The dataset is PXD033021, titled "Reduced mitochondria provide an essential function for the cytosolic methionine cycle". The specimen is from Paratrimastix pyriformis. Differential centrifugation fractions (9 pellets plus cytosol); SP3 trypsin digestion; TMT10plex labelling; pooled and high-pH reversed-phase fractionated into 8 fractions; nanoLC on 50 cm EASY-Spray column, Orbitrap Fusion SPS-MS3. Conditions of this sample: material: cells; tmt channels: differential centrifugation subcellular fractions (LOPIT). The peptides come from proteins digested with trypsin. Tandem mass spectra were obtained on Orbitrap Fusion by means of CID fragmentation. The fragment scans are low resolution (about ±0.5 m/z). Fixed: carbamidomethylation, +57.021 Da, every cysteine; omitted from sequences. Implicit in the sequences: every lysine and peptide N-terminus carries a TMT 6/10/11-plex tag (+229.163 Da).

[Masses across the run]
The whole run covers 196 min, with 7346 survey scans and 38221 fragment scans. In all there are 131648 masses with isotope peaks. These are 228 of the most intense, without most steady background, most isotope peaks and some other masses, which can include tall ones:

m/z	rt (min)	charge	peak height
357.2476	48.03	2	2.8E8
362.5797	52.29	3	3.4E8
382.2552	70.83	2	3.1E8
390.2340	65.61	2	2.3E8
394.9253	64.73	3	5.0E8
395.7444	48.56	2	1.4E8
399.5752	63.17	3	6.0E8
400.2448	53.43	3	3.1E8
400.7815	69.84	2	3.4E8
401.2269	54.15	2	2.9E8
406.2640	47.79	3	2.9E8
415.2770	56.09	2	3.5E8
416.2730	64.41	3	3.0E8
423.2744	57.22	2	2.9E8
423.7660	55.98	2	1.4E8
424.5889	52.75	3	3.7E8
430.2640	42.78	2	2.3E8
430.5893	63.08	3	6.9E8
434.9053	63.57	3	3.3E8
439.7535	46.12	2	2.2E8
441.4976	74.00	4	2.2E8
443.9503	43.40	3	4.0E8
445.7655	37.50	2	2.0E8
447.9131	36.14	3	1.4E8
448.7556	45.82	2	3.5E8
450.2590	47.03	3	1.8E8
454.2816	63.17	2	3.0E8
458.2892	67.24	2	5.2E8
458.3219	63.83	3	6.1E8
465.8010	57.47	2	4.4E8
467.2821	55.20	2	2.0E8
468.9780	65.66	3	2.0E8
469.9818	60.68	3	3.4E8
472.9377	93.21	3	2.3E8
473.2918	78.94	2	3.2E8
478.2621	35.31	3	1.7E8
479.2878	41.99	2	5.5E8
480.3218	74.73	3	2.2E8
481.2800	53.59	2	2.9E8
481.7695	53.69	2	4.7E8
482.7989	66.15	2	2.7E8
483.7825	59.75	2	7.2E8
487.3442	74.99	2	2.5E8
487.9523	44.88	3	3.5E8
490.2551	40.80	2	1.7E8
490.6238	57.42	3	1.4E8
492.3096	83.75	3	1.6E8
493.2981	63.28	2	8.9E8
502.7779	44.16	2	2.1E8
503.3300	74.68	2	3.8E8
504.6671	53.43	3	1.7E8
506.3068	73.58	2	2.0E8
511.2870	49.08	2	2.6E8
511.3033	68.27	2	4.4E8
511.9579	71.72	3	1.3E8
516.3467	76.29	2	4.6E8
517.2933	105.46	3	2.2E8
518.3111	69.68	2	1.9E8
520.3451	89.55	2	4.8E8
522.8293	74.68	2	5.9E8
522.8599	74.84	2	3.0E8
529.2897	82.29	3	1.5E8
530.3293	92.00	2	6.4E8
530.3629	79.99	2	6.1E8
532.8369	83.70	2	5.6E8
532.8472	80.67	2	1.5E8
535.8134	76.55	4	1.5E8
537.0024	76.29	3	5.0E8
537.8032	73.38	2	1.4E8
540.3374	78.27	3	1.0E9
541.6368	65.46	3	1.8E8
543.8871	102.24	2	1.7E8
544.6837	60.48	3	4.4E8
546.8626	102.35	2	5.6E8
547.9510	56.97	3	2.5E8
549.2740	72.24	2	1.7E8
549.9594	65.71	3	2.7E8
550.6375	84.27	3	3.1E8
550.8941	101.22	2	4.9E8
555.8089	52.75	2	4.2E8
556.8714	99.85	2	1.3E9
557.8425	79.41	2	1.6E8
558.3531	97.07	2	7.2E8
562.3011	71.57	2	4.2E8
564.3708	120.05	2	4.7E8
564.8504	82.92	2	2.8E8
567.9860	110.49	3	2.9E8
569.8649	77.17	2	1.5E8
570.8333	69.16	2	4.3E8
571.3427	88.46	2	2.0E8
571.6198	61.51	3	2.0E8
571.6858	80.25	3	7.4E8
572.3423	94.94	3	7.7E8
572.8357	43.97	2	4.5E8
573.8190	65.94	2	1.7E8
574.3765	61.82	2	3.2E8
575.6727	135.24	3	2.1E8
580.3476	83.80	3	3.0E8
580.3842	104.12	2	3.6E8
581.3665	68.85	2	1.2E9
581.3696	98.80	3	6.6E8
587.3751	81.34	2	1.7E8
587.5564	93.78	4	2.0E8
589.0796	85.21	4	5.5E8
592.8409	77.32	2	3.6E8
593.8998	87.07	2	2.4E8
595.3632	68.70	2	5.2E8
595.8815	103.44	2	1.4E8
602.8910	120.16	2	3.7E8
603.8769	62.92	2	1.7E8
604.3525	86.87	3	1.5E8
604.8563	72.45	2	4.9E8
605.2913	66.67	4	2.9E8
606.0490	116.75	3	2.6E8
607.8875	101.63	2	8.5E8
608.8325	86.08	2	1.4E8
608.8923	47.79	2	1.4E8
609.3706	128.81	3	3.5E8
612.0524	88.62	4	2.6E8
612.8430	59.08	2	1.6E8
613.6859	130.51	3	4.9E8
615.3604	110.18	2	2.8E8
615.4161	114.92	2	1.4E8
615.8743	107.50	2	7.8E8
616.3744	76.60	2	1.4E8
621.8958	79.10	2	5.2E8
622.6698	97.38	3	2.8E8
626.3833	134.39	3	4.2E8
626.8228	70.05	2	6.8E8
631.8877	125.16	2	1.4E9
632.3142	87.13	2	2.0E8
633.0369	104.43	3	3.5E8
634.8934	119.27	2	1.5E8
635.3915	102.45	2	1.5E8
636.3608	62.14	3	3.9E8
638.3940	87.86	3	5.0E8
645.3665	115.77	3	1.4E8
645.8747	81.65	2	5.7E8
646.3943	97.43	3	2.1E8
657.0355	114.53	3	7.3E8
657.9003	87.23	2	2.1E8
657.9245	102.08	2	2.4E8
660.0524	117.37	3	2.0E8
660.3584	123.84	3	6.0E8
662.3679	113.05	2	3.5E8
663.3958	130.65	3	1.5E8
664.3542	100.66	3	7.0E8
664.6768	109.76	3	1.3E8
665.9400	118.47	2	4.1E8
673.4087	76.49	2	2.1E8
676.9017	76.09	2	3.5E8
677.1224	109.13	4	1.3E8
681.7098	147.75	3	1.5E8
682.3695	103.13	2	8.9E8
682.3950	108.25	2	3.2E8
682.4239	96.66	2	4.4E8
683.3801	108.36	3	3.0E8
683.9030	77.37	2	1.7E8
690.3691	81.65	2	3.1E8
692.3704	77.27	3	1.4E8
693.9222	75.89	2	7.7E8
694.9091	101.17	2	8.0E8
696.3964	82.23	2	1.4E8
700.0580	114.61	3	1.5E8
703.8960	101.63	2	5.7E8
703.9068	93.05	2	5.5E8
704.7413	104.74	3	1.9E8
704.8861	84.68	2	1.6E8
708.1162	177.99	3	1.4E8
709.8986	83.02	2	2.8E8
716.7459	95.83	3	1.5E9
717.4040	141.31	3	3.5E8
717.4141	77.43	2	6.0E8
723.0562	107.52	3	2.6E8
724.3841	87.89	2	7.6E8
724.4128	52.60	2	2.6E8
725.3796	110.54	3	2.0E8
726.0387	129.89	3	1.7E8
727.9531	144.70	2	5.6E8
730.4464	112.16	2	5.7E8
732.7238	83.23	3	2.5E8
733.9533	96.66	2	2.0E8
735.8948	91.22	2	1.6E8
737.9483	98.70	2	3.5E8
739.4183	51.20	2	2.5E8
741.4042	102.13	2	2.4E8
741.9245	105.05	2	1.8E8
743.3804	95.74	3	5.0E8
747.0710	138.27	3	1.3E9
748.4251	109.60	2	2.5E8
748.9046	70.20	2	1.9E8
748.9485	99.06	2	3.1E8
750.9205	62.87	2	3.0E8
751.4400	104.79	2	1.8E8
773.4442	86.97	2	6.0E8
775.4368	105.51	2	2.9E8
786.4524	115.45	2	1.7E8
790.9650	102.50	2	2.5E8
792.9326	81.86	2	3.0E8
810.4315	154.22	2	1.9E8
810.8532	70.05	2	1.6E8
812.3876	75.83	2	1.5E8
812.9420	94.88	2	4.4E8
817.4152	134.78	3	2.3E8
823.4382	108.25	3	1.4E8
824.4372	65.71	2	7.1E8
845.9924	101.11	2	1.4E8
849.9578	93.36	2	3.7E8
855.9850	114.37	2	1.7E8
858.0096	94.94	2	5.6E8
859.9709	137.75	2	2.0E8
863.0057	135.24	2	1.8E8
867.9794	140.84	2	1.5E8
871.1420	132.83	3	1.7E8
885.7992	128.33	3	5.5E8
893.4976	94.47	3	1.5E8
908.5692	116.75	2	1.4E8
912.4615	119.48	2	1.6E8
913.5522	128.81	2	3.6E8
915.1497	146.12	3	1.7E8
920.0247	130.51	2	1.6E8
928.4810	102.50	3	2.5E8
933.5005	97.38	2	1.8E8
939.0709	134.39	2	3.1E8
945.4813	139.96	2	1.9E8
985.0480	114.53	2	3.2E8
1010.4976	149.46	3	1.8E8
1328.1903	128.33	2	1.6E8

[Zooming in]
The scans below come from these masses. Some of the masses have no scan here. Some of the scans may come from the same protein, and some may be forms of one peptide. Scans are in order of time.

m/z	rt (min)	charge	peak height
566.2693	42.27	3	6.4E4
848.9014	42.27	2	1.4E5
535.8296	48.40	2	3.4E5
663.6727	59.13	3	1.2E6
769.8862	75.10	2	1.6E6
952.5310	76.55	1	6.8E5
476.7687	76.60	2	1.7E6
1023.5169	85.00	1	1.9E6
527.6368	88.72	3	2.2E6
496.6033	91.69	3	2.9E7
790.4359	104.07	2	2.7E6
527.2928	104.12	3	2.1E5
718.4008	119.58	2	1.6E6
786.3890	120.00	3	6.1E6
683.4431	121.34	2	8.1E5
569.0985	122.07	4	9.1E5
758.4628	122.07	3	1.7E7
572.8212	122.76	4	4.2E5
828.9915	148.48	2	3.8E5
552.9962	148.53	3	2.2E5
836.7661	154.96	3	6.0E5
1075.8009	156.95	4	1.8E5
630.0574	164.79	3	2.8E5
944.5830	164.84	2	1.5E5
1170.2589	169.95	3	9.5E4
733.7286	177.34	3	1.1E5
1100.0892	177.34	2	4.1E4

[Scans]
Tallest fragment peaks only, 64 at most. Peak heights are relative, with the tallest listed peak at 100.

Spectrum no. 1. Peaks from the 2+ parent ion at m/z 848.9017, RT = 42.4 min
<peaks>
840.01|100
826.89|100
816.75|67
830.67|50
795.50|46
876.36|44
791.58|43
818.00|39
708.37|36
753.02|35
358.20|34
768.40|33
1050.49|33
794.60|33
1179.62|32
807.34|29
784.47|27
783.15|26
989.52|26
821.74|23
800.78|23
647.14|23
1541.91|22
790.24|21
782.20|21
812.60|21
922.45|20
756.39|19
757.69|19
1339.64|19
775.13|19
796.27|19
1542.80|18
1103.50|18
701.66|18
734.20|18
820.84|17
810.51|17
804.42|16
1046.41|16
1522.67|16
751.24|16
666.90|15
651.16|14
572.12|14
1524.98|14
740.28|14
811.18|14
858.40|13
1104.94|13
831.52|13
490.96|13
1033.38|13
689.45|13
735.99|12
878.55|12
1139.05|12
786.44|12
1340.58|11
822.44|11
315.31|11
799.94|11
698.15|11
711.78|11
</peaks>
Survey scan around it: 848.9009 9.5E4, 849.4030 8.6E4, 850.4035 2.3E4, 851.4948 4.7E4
Peptide: QCEQTIGGTGCTR 99%
Source protein: Hydroxylamine reductase (PAPYR_324, A0ABQ8UZS3)
Fragment ions:
b1	358.20
b3	647.14
y6	651.16
y7	708.37
b4	775.13
y8-NH3	804.42
precursor-H2O 2+	840.01
b5-H2O	858.40
b5	876.36
y9	922.45
b6	989.52
y10-NH3	1033.38
b7	1046.41
y10	1050.49
b8	1103.50
y11	1179.62
y12	1339.64
y12 M+1	1340.58
b12	1522.67

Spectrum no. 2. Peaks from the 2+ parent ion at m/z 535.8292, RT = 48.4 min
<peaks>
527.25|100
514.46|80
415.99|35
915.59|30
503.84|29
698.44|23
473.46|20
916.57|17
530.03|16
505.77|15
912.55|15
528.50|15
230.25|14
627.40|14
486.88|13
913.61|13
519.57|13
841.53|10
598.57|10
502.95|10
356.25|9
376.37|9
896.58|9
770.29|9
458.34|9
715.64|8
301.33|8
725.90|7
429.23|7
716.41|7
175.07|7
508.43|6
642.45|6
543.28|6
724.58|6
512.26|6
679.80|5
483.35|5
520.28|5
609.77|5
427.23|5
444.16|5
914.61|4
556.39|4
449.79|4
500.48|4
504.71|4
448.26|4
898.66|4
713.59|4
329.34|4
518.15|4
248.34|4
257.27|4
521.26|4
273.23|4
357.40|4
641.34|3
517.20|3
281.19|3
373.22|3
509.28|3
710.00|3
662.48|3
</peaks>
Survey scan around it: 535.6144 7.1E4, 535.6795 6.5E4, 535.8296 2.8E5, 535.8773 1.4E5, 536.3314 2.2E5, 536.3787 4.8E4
Peptide: AQVVAPTR 98%
Source protein: Uncharacterized protein (PAPYR_7429, A0ABQ8UD02)
Fragment ions:
y1	175.07
a1	273.23
b1	301.33
y3-NH3	356.25
y3	373.22
y4-NH3	427.23
b2	429.23
y4	444.16
a3	500.48
precursor-H2O 2+	527.25
y5	543.28
b4	627.40
y6	642.45
b5	698.44
b7	896.58

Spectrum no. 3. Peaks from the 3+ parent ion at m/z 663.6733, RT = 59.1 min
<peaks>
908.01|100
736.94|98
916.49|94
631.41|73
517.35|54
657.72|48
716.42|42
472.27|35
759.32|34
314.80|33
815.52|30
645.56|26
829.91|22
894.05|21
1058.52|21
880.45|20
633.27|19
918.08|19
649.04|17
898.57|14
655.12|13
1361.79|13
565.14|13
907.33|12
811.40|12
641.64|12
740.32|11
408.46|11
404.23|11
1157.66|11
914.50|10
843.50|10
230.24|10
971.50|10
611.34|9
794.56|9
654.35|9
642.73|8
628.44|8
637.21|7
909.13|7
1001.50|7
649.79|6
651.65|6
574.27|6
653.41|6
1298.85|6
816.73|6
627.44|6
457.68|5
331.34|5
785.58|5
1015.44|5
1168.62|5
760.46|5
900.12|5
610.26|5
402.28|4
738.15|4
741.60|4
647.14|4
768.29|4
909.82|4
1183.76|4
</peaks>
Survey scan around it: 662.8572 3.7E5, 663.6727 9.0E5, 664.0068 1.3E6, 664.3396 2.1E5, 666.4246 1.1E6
Peptide: TADGAAVVSCAERPAER 99%
Source protein: REJ domain (PAPYR_7298, A0ABQ8UDE2)
Fragment ions:
y5 2+	314.80
b1	331.34
b2	402.28
b7 2+	408.46
y4	472.27
b3	517.35
b4	574.27
y5-NH3	611.34
b5-H2O	627.44
y5	628.44
precursor-H2O 3+	657.72
b6	716.42
y14 2+	736.94
b13 2+	759.32
y15-H2O 2+	785.58
y15 2+	794.56
y7-NH3	811.40
b7	815.52
y16 2+	829.91
b15 2+	843.50
b16 2+	908.01
b8	914.50
y8-NH3	971.50
b9	1001.50
y9-NH3	1058.52
b12	1361.79

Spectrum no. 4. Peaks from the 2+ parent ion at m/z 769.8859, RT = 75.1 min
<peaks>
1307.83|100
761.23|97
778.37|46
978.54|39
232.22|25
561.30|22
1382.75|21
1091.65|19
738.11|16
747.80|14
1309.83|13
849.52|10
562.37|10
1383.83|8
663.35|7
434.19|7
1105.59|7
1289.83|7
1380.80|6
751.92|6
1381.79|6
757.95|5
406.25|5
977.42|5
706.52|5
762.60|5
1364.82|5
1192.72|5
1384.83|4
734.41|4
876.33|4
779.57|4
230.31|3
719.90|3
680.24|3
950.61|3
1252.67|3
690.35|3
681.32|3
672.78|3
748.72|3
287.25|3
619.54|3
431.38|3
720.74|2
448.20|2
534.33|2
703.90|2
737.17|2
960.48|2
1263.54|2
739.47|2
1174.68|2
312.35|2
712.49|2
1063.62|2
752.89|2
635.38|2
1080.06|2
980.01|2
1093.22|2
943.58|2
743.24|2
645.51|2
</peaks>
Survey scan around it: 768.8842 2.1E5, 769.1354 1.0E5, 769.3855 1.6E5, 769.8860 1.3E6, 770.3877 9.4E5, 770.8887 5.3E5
Peptide: GFQTDAEITDGR 99%
Source protein: LsmAD domain-containing protein (PAPYR_678, A0ABQ8UU71)
Fragment ions:
y2	232.22
b1	287.25
a2	406.25
b2	434.19
y4	448.20
a3	534.33
y5	561.30
b3	562.37
a4	635.38
b4	663.35
y6	690.35
precursor-H2O 2+	761.23
b5	778.37
b6	849.52
a7	950.61
y9	977.42
b7	978.54
a8	1063.62
b8	1091.65
y10	1105.59
b9-H2O	1174.68
b9	1192.72
y11	1252.67
b10	1307.83
b11	1364.82

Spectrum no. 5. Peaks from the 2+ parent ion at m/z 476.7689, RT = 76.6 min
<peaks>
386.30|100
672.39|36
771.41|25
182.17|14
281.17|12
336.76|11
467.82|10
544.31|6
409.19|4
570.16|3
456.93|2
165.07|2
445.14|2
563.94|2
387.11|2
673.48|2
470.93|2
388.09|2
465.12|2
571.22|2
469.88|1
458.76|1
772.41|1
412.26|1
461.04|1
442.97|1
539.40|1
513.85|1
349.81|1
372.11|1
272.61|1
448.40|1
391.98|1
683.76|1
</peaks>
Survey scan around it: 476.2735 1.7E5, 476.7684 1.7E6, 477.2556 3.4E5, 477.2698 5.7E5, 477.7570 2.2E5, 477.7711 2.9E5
Peptide: GTGVQVY 99%
Source protein: Hydroxylamine reductase (PAPYR_324, A0ABQ8UZS3)
Fragment ions:
y1-NH3	165.07
y1	182.17
y2	281.17
y3	409.19
b3	445.14
precursor-H2O 2+	467.82
b4	544.31
b5	672.39
b5 M+1	673.48
b6	771.41
b6 M+1	772.41

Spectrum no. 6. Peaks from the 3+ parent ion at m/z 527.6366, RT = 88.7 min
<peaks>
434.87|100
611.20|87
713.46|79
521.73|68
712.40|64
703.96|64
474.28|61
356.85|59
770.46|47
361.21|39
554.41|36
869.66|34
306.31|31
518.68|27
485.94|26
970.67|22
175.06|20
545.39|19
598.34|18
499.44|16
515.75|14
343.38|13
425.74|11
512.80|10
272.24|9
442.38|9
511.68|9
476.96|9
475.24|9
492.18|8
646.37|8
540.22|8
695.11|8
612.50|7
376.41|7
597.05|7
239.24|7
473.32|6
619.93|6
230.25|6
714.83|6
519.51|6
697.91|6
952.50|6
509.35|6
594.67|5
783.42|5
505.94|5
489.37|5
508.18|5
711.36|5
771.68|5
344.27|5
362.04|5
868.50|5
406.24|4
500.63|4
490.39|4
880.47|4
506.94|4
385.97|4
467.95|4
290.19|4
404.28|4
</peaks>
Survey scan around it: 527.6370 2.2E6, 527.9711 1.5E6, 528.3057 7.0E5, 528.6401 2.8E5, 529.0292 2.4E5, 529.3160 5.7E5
Peptide: LVGVDGVTHIADR 99%
Source protein: Hydroxylamine reductase (PAPYR_324, A0ABQ8UZS3)
Fragment ions:
y1	175.06
y2-H2O	272.24
y2	290.19
y5 2+	306.31
b1	343.38
y6 2+	356.85
y3	361.21
y3 M+1	362.04
b6 2+	385.97
y7 2+	406.24
y8-H2O 2+	425.74
y8 2+	434.87
b2	442.38
y4	474.28
y4 M+1	475.24
b8-H2O 2+	476.96
b8 2+	485.94
y9 2+	492.18
b3	499.44
b3 M+1	500.63
precursor-H2O 3+	521.73
b9-H2O 2+	545.39
b9 2+	554.41
b4	598.34
y5 or b10 2+	611.20
y12 2+	619.93
b11 2+	646.37
b12 2+	703.96
y6	712.40
b5	713.46
b6	770.46
y8	868.50
b7	869.66
b8	970.67

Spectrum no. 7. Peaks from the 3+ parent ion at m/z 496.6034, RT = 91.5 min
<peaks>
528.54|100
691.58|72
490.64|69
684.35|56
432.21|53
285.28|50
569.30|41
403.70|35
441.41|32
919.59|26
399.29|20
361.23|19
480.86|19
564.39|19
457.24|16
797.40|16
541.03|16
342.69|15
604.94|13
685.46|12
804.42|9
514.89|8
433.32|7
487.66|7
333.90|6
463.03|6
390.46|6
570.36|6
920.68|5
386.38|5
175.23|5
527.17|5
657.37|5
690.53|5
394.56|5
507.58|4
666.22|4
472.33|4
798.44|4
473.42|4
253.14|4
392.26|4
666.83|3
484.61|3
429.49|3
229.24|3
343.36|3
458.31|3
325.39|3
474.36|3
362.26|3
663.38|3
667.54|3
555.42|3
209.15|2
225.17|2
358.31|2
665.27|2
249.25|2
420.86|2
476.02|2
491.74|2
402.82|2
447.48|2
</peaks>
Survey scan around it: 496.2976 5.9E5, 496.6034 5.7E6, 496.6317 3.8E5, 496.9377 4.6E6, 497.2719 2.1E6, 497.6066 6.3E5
Peptide: GVAAYLDHAWR 99%
Source protein: Hydroxylamine reductase (PAPYR_324, A0ABQ8UZS3)
Fragment ions:
y1	175.23
y4 2+	285.28
y5 2+	342.69
a2	358.31
y2	361.23
y2 M+1	362.26
b2	386.38
y6 2+	399.29
y3	432.21
y3 M+1	433.32
b3	457.24
b3 M+1	458.31
y7 2+	480.86
precursor-H2O 3+	490.64
b8 2+ or b4	528.54
b9 2+	564.39
y4	569.30
y4 M+1	570.36
b10 2+	657.37
y5	684.35
y5 M+1	685.46
y6	797.40
y6 M+1	798.44
b6	804.42
b7	919.59
b7 M+1	920.68

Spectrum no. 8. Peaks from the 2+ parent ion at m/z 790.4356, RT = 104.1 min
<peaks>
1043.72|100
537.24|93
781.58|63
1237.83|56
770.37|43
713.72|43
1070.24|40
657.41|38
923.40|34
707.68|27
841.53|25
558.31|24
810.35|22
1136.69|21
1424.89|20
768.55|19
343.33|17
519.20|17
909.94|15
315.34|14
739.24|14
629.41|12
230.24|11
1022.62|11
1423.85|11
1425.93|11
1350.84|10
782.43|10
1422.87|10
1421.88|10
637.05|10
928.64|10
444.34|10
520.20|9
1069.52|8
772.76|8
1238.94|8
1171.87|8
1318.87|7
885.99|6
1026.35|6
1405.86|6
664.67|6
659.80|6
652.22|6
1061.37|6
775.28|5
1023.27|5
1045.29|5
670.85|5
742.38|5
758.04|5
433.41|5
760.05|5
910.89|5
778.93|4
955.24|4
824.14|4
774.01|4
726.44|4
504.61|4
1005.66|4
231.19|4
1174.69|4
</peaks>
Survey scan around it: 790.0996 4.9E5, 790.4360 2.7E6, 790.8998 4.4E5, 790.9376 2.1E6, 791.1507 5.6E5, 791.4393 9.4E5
Peptide: ITNVLASDQFSR 99%
Source protein: COMM domain-containing protein (PAPYR_4140, A0ABQ8UKL4)
Fragment ions:
a1	315.34
b1	343.33
b2	444.34
y4-H2O	519.20
y4	537.24
b3	558.31
a4	629.41
y5	652.22
b4	657.41
y6	739.24
a5	742.38
b5	770.37
precursor-H2O 2+	781.58
y7	810.35
b6	841.53
y8	923.40
b7	928.64
y9	1022.62
b8	1043.72
y10	1136.69
b9	1171.87
y11	1237.83
y11 M+1	1238.94
b10	1318.87
b11	1405.86

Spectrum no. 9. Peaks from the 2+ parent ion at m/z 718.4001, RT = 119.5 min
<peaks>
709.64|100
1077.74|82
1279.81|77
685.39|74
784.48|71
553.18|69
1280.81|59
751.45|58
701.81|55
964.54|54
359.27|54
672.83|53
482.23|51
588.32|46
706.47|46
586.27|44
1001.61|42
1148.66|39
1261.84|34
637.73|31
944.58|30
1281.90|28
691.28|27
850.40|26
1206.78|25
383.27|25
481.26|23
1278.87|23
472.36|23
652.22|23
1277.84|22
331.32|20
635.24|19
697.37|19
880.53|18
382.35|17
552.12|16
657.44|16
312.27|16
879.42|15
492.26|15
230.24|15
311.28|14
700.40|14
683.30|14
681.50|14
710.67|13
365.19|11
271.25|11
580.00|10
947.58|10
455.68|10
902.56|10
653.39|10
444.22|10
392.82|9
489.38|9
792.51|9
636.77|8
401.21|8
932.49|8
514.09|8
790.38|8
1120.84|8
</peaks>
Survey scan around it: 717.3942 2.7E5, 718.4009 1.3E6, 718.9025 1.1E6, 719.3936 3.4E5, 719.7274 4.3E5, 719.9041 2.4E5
Peptide: ELNVVCGFLR 99%
Source protein: D-alanine--D-alanine ligase (PAPYR_2250, A0ABQ8US99)
Fragment ions:
y2-NH3	271.25
a1	331.32
b1	359.27
b2	472.36
y4	492.26
b3	586.27
a4	657.44
b4	685.39
precursor-H2O 2+	709.64
y6	751.45
b5	784.48
y7	850.40
b6	944.58
y8	964.54
b7	1001.61
y9	1077.74
b8	1148.66
b9	1261.84

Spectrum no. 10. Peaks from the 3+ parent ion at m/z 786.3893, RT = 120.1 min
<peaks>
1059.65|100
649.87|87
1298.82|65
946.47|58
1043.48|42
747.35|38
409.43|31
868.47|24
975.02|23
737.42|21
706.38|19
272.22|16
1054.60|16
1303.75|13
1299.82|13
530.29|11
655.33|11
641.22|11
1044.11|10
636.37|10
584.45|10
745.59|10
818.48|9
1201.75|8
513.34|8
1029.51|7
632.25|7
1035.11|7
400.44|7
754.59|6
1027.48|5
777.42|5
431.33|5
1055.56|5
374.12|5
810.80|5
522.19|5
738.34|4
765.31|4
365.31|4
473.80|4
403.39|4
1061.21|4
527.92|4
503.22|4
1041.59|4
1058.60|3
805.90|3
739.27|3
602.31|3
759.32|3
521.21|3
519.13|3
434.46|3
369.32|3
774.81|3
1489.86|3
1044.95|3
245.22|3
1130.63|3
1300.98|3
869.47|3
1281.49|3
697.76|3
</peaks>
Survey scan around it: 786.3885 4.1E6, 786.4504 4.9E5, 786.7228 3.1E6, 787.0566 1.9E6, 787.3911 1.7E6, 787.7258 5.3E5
Peptide: DGTEDAQLPFWMTNIHPR 99%
Source protein: Uncharacterized protein (PAPYR_1425, A0ABQ8USX0)
Fragment ions:
y2	272.22
y6 2+	369.32
y3	409.43
b3	503.22
y4	522.19
y8 2+	527.92
b8 2+	530.29
b4	632.25
y5	636.37
y10-H2O 2+ or y10-NH3 2+	641.22
y10 2+	649.87
y11 2+	706.38
y6	737.42
y6 M+1	738.34
b11 2+	745.59
b5	747.35
y13 2+	805.90
b6	818.48
y7	868.47
y7 M+1	869.47
b7	946.47
b15 2+	975.02
b8-H2O	1041.59
b16 2+	1043.48
y8	1054.60
y8 M+1	1055.56
b8	1059.65
y9	1201.75
y10	1298.82
y10 M+1	1299.82
b10	1303.75
b11	1489.86

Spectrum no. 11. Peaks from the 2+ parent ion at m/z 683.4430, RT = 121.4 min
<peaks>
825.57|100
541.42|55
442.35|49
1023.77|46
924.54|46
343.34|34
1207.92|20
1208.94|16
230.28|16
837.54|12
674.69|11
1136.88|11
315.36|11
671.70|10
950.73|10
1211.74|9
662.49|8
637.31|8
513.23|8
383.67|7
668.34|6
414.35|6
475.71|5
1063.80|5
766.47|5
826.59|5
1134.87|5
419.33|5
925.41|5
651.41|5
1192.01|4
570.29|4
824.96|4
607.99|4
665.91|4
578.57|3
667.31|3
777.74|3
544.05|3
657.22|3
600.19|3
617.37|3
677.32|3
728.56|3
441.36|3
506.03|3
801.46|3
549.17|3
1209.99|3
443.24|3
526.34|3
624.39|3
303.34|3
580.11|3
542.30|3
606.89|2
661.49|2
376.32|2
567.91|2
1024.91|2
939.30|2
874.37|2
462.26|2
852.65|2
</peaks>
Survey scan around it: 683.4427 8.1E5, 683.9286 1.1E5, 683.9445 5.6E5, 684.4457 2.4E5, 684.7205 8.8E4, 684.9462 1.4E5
Peptide: LVVPAGALLAGR 99%
Source protein: REJ domain (PAPYR_7298, A0ABQ8UDE2)
Fragment ions:
y3	303.34
a1	315.36
b1	343.34
a2	414.35
b2	442.35
b2 M+1	443.24
b3	541.42
b3 M+1	542.30
precursor-H2O 2+	674.69
y8	728.56
b6	766.47
y9	825.57
y9 M+1	826.59
b7	837.54
y10	924.54
y10 M+1	925.41
b8	950.73
y11	1023.77
y11 M+1	1024.91
b9	1063.80
b10	1134.87

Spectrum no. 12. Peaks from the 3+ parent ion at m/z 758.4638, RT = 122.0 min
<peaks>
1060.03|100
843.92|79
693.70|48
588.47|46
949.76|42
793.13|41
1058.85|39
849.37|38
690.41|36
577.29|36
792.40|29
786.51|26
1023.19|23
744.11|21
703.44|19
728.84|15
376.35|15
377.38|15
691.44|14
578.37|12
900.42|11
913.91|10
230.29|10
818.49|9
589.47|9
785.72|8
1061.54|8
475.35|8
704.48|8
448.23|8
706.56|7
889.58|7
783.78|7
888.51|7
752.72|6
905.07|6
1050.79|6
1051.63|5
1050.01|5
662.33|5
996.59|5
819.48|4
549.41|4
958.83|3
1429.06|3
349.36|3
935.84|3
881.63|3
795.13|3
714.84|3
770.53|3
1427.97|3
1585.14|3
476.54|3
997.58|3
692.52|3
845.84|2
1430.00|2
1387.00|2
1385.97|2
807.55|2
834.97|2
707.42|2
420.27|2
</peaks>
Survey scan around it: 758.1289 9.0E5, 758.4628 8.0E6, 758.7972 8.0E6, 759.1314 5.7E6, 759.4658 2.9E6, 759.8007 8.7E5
Peptide: FAELPTPLKDDIVK 99%
Source protein: Hydroxylamine reductase (PAPYR_324, A0ABQ8UZS3)
Fragment ions:
a1	349.36
y1	376.35
a2	420.27
b2	448.23
y2	475.35
y2 M+1	476.54
a3	549.41
b3	577.29
b3 M+1	578.37
y3	588.47
y3 M+1	589.47
b4	690.41
b4 M+1	691.44
y8 2+	693.70
y4	703.44
y4 M+1	704.48
b9 2+	728.84
y9 2+	744.11
b10 2+	785.72
y10 2+	792.40
y5	818.49
y5 M+1	819.48
b11 2+	843.92
y11 2+	849.37
b6	888.51
b12 2+	900.42
y12 2+	913.91
b13 2+	949.76
y8	1385.97
y8 M+1	1387.00

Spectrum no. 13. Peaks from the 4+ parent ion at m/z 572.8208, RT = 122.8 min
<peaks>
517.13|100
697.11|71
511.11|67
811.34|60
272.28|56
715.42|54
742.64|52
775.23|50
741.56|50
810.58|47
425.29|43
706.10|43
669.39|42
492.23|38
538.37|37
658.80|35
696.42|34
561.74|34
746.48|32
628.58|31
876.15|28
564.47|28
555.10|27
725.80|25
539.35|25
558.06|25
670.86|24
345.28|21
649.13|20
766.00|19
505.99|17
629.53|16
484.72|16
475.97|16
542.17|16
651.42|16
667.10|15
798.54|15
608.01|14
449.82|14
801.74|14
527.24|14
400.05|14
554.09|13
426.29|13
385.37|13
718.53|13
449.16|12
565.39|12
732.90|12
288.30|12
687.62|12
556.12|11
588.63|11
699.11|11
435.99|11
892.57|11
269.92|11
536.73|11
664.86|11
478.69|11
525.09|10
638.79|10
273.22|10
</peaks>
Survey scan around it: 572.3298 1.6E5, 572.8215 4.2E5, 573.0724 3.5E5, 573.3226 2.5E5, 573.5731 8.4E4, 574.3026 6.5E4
Peptide: N[Deamidated]GLLLPHTVTDVEMLHLR 98%
Source protein: Eukaryotic translation initiation factor 6 (EIF6, A0ABQ8UQ46)
Fragment ions:
y2	288.30
b1	345.28
y3	425.29
y3 M+1	426.29
y4	538.37
b9 2+	588.63
y5-H2O	651.42
y5	669.39
b11 2+	696.42
y12 2+	725.80
b5	741.56
y6	798.54
b13 2+	810.58
b14 2+	876.15

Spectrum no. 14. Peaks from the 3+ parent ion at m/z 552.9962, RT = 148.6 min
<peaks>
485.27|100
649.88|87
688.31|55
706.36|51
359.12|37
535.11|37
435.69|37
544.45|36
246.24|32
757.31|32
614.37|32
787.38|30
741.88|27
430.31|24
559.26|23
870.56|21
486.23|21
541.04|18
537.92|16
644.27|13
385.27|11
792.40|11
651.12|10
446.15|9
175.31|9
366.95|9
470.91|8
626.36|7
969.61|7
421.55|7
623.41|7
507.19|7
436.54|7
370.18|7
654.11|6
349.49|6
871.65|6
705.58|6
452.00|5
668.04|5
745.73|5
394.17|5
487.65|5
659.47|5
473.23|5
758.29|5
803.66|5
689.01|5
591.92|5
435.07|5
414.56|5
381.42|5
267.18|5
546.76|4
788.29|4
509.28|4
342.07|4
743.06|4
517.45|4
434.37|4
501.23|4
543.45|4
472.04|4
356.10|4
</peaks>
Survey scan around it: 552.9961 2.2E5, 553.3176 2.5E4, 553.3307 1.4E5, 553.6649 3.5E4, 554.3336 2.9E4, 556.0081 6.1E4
Peptide: LEATLLVEEALAR 99%
Source protein: REJ domain (PAPYR_7298, A0ABQ8UDE2)
Fragment ions:
y1	175.31
y2	246.24
y3	359.12
y7-H2O 2+	385.27
y7 2+	394.17
y4	430.31
b6 2+	435.69
b7 2+	485.27
y9 2+	507.19
b8-H2O 2+	541.04
b3	543.45
y5	559.26
b9 2+	614.37
b4-H2O	626.36
b4	644.27
b10 2+	649.88
y6	688.31
b11 2+	706.36
b12 2+	741.88
b5	757.31
b5 M+1	758.29
y7	787.38
y7 M+1	788.29
b6	870.56
b6 M+1	871.65
b7	969.61

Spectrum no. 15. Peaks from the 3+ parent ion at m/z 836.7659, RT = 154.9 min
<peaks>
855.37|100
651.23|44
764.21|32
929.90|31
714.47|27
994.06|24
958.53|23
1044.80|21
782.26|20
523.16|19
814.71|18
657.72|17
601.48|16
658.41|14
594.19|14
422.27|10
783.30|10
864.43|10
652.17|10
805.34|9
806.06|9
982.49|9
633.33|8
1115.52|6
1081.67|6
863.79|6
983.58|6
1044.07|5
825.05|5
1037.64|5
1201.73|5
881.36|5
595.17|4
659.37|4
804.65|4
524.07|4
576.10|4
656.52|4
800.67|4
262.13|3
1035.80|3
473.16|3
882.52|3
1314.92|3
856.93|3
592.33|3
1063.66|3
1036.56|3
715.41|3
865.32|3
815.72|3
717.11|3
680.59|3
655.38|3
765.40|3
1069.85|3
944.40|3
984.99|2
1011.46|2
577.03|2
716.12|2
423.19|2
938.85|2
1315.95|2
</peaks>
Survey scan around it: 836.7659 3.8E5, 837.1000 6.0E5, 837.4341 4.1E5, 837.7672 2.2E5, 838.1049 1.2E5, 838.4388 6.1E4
Peptide: SGVSVGPMEGALLVTVMGATCSR 99%
Source protein: Uncharacterized protein (PAPYR_1425, A0ABQ8USX0)
Fragment ions:
y2	262.13
y3	422.27
y3 M+1	423.19
b3	473.16
y4	523.16
y4 M+1	524.07
b11-H2O 2+	592.33
y5	594.19
y5 M+1	595.17
b11 2+	601.48
y6-H2O	633.33
y6	651.23
y6 M+1	652.17
b12 2+	657.72
b13 2+	714.47
b14 2+	764.21
y7	782.26
y7 M+1	783.30
b15-H2O 2+	805.34
b15 2+	814.71
b16-H2O 2+	855.37
b16 2+	864.43
y8	881.36
y8 M+1	882.52
b17 2+	929.90
b8	944.40
y9	982.49
y9 M+1	983.58
b20 2+	1044.07

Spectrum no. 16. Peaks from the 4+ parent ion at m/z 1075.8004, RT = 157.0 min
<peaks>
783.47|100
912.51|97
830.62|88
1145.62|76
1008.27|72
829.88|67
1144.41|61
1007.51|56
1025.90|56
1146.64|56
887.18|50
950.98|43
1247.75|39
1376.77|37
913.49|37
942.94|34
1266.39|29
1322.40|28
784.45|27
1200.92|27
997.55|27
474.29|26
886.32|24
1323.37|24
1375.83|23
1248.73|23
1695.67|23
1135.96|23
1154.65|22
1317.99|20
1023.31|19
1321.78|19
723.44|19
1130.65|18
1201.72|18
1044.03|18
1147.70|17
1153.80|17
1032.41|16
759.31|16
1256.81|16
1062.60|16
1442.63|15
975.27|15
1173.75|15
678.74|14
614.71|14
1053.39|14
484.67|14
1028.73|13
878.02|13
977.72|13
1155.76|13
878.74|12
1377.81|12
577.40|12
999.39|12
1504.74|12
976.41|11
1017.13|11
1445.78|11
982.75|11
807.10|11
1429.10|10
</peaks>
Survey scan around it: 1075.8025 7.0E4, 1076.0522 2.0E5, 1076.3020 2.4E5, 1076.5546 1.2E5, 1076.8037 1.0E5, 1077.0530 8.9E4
Peptide: NAASDASEGITQANVIELQPNTEDGGATYQIEPLVSLVR 90%
Source protein: D-alanine--D-alanine ligase (PAPYR_2250, A0ABQ8US99)
Fragment ions:
y4	474.29
y10 2+	577.40
b6	759.31
y7	783.47
y7 M+1	784.45
b15 2+	829.88
y8	912.51
y8 M+1	913.49
b17 2+	950.98
b9	1032.41
b19-H2O 2+	1062.60
y21 2+	1144.41
b10	1145.62
b10 M+1	1146.64
y10	1153.80
y22 2+	1200.92
y24 2+	1321.78
b13	1445.78

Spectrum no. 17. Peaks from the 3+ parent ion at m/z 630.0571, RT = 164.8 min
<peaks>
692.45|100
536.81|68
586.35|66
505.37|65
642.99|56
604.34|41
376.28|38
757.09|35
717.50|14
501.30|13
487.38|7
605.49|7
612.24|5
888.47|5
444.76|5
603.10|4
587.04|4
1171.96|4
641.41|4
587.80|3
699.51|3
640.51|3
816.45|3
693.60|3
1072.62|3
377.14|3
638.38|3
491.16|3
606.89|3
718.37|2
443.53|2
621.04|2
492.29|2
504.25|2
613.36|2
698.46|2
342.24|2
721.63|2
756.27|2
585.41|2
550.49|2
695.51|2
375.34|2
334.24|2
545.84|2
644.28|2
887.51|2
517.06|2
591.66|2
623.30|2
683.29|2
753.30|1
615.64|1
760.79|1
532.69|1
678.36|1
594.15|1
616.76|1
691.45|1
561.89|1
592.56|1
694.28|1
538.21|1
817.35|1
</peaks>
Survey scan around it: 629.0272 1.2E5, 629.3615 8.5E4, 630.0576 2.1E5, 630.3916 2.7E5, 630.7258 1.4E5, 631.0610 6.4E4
Peptide: FLTPEALAVLVEK 99%
Source protein: Hydroxylamine reductase (PAPYR_324, A0ABQ8UZS3)
Fragment ions:
y1	376.28
y2-H2O	487.38
b7 2+ or y7 2+	501.30
y2	505.37
b8 2+ or y8 2+	536.81
b9 2+	586.35
y3	604.34
y3 M+1	605.49
y10-H2O 2+	640.51
b10 2+	642.99
b11 2+	692.45
y4-H2O	699.51
y4	717.50
y4 M+1	718.37
b12 2+	757.09
y5	816.45
y5 M+1	817.35
b6	888.47
b8	1072.62

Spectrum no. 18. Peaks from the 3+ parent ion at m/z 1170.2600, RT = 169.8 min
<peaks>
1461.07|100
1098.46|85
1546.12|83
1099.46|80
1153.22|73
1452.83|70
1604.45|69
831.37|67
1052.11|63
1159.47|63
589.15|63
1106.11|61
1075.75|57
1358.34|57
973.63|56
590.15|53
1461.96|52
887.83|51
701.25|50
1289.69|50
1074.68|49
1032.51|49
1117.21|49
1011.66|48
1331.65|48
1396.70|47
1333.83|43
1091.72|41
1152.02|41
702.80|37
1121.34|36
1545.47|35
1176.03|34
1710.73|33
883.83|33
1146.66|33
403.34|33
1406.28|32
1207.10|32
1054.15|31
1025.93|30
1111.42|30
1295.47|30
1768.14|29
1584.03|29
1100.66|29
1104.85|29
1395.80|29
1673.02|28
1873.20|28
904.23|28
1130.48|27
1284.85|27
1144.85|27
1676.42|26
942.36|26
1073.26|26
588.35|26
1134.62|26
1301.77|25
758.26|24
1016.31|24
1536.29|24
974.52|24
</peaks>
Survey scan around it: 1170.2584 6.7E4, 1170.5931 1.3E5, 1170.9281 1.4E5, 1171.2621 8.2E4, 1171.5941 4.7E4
Peptide: GSDVIGAGLVANDWSAFCGLNTTAAELSVVER 90%
Source protein: Eukaryotic translation initiation factor 6 (EIF6, A0ABQ8UQ46)
Fragment ions:
y3	403.34
b4 or y11 2+	588.35
y5	589.15
b5	701.25
b6	758.26
y7	831.37
y16 2+	883.83
y9	973.63
y9 M+1	974.52
b18-H2O 2+	1016.31
b18 2+	1025.93
b19 2+	1054.15
y10	1074.68
b10	1098.46
y20-H2O 2+ or y20-NH3 2+	1104.85
y12	1289.69
y28 2+ or b27 2+	1461.07

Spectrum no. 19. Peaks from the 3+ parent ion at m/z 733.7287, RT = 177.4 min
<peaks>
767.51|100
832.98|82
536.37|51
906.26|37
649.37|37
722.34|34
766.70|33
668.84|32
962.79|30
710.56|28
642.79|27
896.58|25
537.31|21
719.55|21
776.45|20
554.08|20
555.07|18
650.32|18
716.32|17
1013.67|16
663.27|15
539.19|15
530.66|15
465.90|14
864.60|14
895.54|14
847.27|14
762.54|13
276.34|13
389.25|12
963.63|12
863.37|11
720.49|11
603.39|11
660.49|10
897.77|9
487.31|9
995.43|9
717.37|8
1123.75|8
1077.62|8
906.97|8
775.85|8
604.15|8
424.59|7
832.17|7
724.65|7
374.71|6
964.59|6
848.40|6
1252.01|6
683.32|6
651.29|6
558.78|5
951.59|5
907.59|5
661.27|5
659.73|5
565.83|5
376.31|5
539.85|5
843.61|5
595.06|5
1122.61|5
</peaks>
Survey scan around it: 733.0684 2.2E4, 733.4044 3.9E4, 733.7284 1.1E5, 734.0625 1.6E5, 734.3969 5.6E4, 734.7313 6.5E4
Peptide: GNFDALTEQMTILFLTR 99%
Source protein: Transmembrane protein 16H (PAPYR_3240, A0ABQ8UP45)
Fragment ions:
y2	276.34
y3	389.25
y4	536.37
y4 M+1	537.31
b8 2+	539.19
b9 2+	603.39
y5	649.37
y5 M+1	650.32
b10-H2O 2+	659.73
b4	663.27
b10 2+	668.84
b11-H2O 2+	710.56
b5-H2O	716.32
b5-H2O M+1	717.37
b11 2+	719.55
y6	762.54
b12 2+	775.85
b6	847.27
b6 M+1	848.40
y7	863.37
b14 2+	906.26
b15 2+	962.79
b8	1077.62
y9	1122.61

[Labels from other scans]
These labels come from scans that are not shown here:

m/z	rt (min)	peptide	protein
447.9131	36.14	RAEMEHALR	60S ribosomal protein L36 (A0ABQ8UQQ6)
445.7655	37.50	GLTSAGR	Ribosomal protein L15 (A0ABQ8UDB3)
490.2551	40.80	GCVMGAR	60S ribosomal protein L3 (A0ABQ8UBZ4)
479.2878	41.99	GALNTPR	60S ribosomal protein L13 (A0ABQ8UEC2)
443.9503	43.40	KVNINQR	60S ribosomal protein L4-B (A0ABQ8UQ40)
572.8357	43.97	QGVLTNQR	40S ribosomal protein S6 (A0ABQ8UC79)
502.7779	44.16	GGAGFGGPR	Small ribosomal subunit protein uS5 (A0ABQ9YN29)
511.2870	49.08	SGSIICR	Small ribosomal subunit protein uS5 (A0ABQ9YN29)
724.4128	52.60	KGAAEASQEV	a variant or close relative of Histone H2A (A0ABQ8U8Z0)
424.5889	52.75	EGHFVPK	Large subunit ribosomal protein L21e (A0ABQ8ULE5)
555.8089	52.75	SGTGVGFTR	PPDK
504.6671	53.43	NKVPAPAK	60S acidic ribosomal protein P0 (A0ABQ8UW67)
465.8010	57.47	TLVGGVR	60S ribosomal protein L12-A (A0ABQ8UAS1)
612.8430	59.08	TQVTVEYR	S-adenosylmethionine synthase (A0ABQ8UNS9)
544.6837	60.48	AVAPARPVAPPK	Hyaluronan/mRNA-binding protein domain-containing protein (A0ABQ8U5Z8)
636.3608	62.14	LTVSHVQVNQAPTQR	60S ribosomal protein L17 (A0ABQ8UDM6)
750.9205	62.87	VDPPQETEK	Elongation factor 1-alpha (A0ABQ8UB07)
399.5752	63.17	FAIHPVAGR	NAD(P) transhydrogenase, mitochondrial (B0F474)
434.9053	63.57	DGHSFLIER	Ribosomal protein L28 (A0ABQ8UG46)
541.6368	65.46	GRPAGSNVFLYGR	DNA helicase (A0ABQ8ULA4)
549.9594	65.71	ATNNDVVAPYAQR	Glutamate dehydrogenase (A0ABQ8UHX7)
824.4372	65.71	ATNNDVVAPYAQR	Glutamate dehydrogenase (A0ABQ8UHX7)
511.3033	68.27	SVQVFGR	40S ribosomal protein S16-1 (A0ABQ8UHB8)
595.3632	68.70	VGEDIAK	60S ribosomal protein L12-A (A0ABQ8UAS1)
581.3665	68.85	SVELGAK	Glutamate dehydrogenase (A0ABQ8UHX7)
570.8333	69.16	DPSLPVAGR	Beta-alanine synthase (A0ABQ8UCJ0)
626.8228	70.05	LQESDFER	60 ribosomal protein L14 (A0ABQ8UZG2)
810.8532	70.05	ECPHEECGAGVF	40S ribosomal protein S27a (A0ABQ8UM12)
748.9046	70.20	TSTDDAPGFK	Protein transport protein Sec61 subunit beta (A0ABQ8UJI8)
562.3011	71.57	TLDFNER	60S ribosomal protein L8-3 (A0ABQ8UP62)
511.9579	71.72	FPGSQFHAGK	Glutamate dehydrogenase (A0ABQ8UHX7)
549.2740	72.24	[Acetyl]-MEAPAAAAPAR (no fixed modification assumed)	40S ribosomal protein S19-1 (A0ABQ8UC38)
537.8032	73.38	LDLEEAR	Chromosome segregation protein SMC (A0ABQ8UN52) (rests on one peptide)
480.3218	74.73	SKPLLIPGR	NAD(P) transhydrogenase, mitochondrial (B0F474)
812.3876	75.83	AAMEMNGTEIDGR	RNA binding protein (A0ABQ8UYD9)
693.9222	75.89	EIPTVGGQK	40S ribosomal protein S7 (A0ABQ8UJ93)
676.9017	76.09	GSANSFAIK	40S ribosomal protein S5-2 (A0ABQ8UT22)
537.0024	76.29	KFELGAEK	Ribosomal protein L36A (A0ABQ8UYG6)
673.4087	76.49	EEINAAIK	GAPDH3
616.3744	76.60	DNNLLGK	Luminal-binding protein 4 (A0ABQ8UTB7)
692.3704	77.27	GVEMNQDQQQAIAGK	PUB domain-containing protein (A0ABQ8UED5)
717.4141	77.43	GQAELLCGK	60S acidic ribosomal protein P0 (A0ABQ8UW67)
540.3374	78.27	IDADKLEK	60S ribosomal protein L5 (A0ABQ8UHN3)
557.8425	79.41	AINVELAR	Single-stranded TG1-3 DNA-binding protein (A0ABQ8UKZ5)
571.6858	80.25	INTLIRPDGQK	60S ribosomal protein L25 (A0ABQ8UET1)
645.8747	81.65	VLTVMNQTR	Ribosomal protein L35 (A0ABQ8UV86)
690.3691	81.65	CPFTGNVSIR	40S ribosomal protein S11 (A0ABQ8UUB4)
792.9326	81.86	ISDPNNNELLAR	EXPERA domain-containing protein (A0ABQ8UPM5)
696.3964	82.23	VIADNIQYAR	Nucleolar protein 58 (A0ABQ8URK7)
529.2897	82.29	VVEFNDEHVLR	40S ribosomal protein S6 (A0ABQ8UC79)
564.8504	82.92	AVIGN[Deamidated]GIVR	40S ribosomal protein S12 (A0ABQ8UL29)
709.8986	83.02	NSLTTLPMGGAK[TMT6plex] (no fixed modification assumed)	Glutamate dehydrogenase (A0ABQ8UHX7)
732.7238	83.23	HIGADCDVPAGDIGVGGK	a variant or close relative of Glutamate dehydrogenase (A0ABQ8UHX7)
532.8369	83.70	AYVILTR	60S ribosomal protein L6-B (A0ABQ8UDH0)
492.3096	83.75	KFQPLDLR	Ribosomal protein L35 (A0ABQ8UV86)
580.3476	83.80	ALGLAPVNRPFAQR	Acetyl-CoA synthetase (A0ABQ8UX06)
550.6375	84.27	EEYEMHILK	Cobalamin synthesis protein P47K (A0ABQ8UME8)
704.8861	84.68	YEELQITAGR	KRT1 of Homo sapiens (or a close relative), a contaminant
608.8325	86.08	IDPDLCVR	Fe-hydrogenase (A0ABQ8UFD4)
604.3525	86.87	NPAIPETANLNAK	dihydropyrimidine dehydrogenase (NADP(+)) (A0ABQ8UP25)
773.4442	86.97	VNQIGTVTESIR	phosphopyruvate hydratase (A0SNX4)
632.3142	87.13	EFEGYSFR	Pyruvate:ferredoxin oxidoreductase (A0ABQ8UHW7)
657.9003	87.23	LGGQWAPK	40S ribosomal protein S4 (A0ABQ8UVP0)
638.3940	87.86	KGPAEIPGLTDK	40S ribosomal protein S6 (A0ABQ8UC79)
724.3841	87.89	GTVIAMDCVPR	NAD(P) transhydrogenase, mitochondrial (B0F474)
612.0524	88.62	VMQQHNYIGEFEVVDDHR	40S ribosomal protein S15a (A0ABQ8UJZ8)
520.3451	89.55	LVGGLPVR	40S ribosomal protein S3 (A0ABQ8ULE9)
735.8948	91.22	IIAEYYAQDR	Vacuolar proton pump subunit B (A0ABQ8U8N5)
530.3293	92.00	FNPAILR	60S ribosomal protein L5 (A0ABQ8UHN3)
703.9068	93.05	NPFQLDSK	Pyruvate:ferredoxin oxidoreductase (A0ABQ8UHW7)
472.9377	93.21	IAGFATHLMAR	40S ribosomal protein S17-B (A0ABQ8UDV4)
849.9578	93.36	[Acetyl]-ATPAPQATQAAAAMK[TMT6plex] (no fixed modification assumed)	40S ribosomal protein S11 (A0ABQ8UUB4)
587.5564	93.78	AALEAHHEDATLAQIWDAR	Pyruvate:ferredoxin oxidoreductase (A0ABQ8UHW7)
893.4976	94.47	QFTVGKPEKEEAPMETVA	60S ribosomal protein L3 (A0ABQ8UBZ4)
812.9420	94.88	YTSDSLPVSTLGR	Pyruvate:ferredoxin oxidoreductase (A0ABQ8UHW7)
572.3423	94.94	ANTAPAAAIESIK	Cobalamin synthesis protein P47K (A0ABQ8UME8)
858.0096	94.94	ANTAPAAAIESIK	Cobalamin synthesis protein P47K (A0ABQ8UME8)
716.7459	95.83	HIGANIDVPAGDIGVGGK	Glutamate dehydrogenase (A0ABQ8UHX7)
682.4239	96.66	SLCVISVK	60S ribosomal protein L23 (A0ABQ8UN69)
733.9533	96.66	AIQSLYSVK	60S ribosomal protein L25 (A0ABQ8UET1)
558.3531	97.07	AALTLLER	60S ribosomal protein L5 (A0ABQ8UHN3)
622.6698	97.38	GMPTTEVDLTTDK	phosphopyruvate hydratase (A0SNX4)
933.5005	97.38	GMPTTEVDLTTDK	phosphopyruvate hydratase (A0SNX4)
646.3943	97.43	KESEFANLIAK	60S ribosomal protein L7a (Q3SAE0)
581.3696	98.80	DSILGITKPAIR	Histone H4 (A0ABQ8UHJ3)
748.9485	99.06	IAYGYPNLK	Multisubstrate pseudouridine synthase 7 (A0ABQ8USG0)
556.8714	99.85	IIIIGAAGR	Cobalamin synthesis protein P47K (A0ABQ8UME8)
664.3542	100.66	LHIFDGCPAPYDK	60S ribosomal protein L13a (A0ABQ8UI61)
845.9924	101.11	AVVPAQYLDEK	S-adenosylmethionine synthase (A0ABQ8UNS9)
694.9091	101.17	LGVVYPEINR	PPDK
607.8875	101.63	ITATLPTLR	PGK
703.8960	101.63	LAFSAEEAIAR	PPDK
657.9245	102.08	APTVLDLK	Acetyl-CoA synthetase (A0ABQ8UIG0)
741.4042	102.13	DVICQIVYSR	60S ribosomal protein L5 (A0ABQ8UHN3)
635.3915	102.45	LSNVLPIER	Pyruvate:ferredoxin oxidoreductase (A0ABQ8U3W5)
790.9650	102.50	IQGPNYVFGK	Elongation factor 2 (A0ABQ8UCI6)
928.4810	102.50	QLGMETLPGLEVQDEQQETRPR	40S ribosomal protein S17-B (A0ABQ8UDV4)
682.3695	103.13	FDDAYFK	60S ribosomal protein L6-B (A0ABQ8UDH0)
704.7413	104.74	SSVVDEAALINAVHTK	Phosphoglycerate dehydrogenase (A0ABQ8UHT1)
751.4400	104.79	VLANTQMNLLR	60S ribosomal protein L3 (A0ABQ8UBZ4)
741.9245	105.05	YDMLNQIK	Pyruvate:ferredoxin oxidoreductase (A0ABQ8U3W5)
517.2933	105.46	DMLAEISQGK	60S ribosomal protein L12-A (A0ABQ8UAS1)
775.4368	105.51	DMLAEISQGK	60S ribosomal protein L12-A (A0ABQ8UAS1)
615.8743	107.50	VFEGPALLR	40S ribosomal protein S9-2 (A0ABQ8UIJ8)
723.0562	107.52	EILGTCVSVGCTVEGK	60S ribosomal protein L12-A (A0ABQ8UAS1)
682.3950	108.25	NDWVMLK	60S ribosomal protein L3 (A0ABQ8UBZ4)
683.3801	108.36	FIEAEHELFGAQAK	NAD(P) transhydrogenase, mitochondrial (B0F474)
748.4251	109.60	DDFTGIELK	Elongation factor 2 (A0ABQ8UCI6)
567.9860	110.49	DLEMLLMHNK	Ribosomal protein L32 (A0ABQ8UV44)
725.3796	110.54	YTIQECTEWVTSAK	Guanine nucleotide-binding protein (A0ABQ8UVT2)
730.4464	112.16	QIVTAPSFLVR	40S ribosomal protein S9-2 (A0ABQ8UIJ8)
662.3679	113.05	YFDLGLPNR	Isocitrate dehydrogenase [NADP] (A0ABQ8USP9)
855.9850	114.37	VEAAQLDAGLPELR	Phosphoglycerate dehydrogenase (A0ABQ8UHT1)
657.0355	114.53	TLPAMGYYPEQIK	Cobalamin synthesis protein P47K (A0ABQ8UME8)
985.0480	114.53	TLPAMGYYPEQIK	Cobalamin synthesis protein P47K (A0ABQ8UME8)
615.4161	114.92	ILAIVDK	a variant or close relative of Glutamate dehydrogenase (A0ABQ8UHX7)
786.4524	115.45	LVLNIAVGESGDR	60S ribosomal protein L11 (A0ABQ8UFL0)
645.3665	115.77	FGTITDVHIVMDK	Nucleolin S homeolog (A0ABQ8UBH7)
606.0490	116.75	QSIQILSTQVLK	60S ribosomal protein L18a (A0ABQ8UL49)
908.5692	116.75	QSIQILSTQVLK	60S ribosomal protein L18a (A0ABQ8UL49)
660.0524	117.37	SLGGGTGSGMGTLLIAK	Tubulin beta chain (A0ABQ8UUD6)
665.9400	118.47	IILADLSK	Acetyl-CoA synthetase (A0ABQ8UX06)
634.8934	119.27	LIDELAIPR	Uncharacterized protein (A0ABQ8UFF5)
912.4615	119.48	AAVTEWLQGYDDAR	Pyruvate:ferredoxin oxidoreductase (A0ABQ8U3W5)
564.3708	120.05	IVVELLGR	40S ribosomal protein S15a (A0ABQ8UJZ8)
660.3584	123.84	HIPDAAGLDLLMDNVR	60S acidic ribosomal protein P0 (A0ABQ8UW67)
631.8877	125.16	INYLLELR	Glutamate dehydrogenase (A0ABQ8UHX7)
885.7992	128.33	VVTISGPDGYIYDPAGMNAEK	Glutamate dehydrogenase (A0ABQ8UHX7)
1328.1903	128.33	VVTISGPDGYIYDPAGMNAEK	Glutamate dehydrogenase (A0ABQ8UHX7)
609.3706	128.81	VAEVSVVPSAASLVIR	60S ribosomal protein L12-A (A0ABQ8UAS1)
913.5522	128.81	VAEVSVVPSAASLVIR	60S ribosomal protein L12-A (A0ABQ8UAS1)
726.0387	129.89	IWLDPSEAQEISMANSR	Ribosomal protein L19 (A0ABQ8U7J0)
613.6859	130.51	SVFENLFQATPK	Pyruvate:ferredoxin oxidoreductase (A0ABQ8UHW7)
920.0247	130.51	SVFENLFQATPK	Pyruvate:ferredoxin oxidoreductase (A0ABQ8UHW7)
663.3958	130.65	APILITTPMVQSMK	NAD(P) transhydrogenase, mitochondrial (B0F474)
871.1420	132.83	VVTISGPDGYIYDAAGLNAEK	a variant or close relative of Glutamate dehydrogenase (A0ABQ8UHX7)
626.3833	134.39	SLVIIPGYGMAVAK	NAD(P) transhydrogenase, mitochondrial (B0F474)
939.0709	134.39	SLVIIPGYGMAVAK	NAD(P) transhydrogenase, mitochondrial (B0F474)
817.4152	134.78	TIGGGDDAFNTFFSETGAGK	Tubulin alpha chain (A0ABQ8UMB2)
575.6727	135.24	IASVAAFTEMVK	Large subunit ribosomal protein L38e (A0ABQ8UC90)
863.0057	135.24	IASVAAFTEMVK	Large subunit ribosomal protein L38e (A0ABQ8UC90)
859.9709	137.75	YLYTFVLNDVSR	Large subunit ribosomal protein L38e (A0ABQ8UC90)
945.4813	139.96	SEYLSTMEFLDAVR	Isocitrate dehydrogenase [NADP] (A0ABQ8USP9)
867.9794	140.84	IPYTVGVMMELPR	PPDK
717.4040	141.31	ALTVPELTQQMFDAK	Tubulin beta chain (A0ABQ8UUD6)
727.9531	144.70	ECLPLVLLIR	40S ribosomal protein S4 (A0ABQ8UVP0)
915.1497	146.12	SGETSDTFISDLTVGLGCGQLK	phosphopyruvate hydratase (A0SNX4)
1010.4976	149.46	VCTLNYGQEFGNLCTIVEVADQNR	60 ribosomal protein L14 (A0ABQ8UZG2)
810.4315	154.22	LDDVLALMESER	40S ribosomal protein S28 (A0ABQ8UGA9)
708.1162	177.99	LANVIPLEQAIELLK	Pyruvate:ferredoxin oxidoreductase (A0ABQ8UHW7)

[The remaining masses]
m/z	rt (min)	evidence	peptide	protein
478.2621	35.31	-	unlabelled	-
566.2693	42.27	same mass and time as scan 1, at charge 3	QCEQTIGGTGCTR	Hydroxylamine reductase (A0ABQ8UZS3)
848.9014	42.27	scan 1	QCEQTIGGTGCTR	Hydroxylamine reductase (A0ABQ8UZS3)
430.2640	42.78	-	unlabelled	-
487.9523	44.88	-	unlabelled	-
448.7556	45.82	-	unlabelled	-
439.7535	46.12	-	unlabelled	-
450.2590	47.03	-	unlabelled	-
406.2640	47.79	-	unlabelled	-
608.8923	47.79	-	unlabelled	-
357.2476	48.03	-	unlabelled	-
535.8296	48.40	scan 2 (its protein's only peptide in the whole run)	AQVVAPTR	Uncharacterized protein (A0ABQ8UD02) (rests on one peptide)
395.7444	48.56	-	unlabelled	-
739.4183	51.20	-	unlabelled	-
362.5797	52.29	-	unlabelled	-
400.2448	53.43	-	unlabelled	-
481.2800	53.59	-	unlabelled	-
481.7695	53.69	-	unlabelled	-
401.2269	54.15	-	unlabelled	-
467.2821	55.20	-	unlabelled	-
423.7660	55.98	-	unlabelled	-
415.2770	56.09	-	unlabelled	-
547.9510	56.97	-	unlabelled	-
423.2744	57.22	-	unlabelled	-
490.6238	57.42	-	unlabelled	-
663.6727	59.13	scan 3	TADGAAVVSCAERPAER	REJ domain (A0ABQ8UDE2)
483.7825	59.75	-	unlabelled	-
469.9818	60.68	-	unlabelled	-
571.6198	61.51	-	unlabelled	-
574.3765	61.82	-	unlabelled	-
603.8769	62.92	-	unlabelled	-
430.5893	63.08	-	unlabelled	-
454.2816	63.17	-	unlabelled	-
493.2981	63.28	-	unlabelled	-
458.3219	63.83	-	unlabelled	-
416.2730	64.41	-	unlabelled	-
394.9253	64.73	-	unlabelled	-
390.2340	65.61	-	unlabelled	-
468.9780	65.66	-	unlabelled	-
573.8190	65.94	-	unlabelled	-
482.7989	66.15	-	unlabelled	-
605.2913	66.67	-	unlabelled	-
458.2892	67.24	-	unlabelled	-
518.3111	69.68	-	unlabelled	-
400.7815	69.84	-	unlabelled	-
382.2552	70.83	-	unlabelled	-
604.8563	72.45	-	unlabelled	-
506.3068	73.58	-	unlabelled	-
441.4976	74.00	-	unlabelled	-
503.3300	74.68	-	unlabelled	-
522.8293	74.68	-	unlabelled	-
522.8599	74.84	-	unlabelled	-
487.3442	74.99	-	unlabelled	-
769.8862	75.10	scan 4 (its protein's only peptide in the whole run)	GFQTDAEITDGR	LsmAD domain-containing protein (A0ABQ8UU71) (rests on one peptide)
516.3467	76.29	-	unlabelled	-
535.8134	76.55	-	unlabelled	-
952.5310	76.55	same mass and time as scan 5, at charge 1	GTGVQVY	Hydroxylamine reductase (A0ABQ8UZS3)
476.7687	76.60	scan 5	GTGVQVY	Hydroxylamine reductase (A0ABQ8UZS3)
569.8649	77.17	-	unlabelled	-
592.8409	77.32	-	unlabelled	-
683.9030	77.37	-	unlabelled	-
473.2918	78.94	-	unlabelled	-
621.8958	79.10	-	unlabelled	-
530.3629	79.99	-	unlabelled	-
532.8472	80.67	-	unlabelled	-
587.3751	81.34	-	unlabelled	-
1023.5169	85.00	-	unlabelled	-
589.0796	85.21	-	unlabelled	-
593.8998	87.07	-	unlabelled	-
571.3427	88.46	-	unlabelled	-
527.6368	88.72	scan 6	LVGVDGVTHIADR	Hydroxylamine reductase (A0ABQ8UZS3)
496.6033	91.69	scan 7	GVAAYLDHAWR	Hydroxylamine reductase (A0ABQ8UZS3)
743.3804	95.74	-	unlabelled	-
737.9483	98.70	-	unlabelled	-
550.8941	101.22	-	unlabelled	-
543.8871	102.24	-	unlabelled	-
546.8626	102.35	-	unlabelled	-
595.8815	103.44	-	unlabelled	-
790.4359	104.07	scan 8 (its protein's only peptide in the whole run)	ITNVLASDQFSR	COMM domain-containing protein (A0ABQ8UKL4) (rests on one peptide)
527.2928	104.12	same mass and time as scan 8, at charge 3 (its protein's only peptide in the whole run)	ITNVLASDQFSR	COMM domain-containing protein (A0ABQ8UKL4) (rests on one peptide)
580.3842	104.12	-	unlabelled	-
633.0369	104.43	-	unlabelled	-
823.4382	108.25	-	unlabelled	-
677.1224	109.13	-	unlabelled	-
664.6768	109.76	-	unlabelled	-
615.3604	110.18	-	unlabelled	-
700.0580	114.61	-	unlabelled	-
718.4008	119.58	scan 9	ELNVVCGFLR	D-alanine--D-alanine ligase (A0ABQ8US99)
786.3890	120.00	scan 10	DGTEDAQLPFWMTNIHPR	Uncharacterized protein (A0ABQ8USX0)
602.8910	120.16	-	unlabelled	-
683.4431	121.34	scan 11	LVVPAGALLAGR	REJ domain (A0ABQ8UDE2)
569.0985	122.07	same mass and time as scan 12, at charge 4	FAELPTPLKDDIVK	Hydroxylamine reductase (A0ABQ8UZS3)
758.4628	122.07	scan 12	FAELPTPLKDDIVK	Hydroxylamine reductase (A0ABQ8UZS3)
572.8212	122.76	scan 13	N[Deamidated]GLLLPHTVTDVEMLHLR	EIF6
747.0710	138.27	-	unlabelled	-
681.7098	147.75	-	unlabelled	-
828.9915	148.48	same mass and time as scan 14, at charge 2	LEATLLVEEALAR	REJ domain (A0ABQ8UDE2)
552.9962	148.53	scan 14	LEATLLVEEALAR	REJ domain (A0ABQ8UDE2)
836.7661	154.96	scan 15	SGVSVGPMEGALLVTVMGATCSR	Uncharacterized protein (A0ABQ8USX0)
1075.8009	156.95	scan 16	NAASDASEGITQANVIELQPNTEDGGATYQIEPLVSLVR	D-alanine--D-alanine ligase (A0ABQ8US99)
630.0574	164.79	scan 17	FLTPEALAVLVEK	Hydroxylamine reductase (A0ABQ8UZS3)
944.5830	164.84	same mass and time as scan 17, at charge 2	FLTPEALAVLVEK	Hydroxylamine reductase (A0ABQ8UZS3)
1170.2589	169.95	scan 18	GSDVIGAGLVANDWSAFCGLNTTAAELSVVER	EIF6
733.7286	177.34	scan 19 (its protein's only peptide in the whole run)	GNFDALTEQMTILFLTR	Transmembrane protein 16H (A0ABQ8UP45) (rests on one peptide)
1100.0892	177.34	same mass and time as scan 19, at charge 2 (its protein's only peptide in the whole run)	GNFDALTEQMTILFLTR	Transmembrane protein 16H (A0ABQ8UP45) (rests on one peptide)

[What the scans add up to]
- Scans 1, 5, 6, 7, 12 and 17: 6 peptides of Hydroxylamine reductase (PAPYR_324, A0ABQ8UZS3). These scans cover residues 14-26, 58-71, 157-167, 262-268, 334-346 and 539-551 of its 573 residues.
- Scans 3, 11 and 14: 3 peptides of REJ domain (PAPYR_7298, A0ABQ8UDE2). These scans cover residues 3103-3119, 3999-4011 and 4512-4523 of its 6100 residues.
- Scans 9 and 16: 2 peptides of D-alanine--D-alanine ligase (PAPYR_2250, A0ABQ8US99). These scans cover residues 36-45 and 181-219 of its 429 residues.
- Scans 10 and 15: 2 peptides of Uncharacterized protein (PAPYR_1425, A0ABQ8USX0). These scans cover residues 167-189 and 200-217 of its 709 residues.
- Scans 13 and 18: 2 peptides of Eukaryotic translation initiation factor 6 (EIF6, A0ABQ8UQ46). These scans cover residues 67-84 and 188-219 of its 243 residues.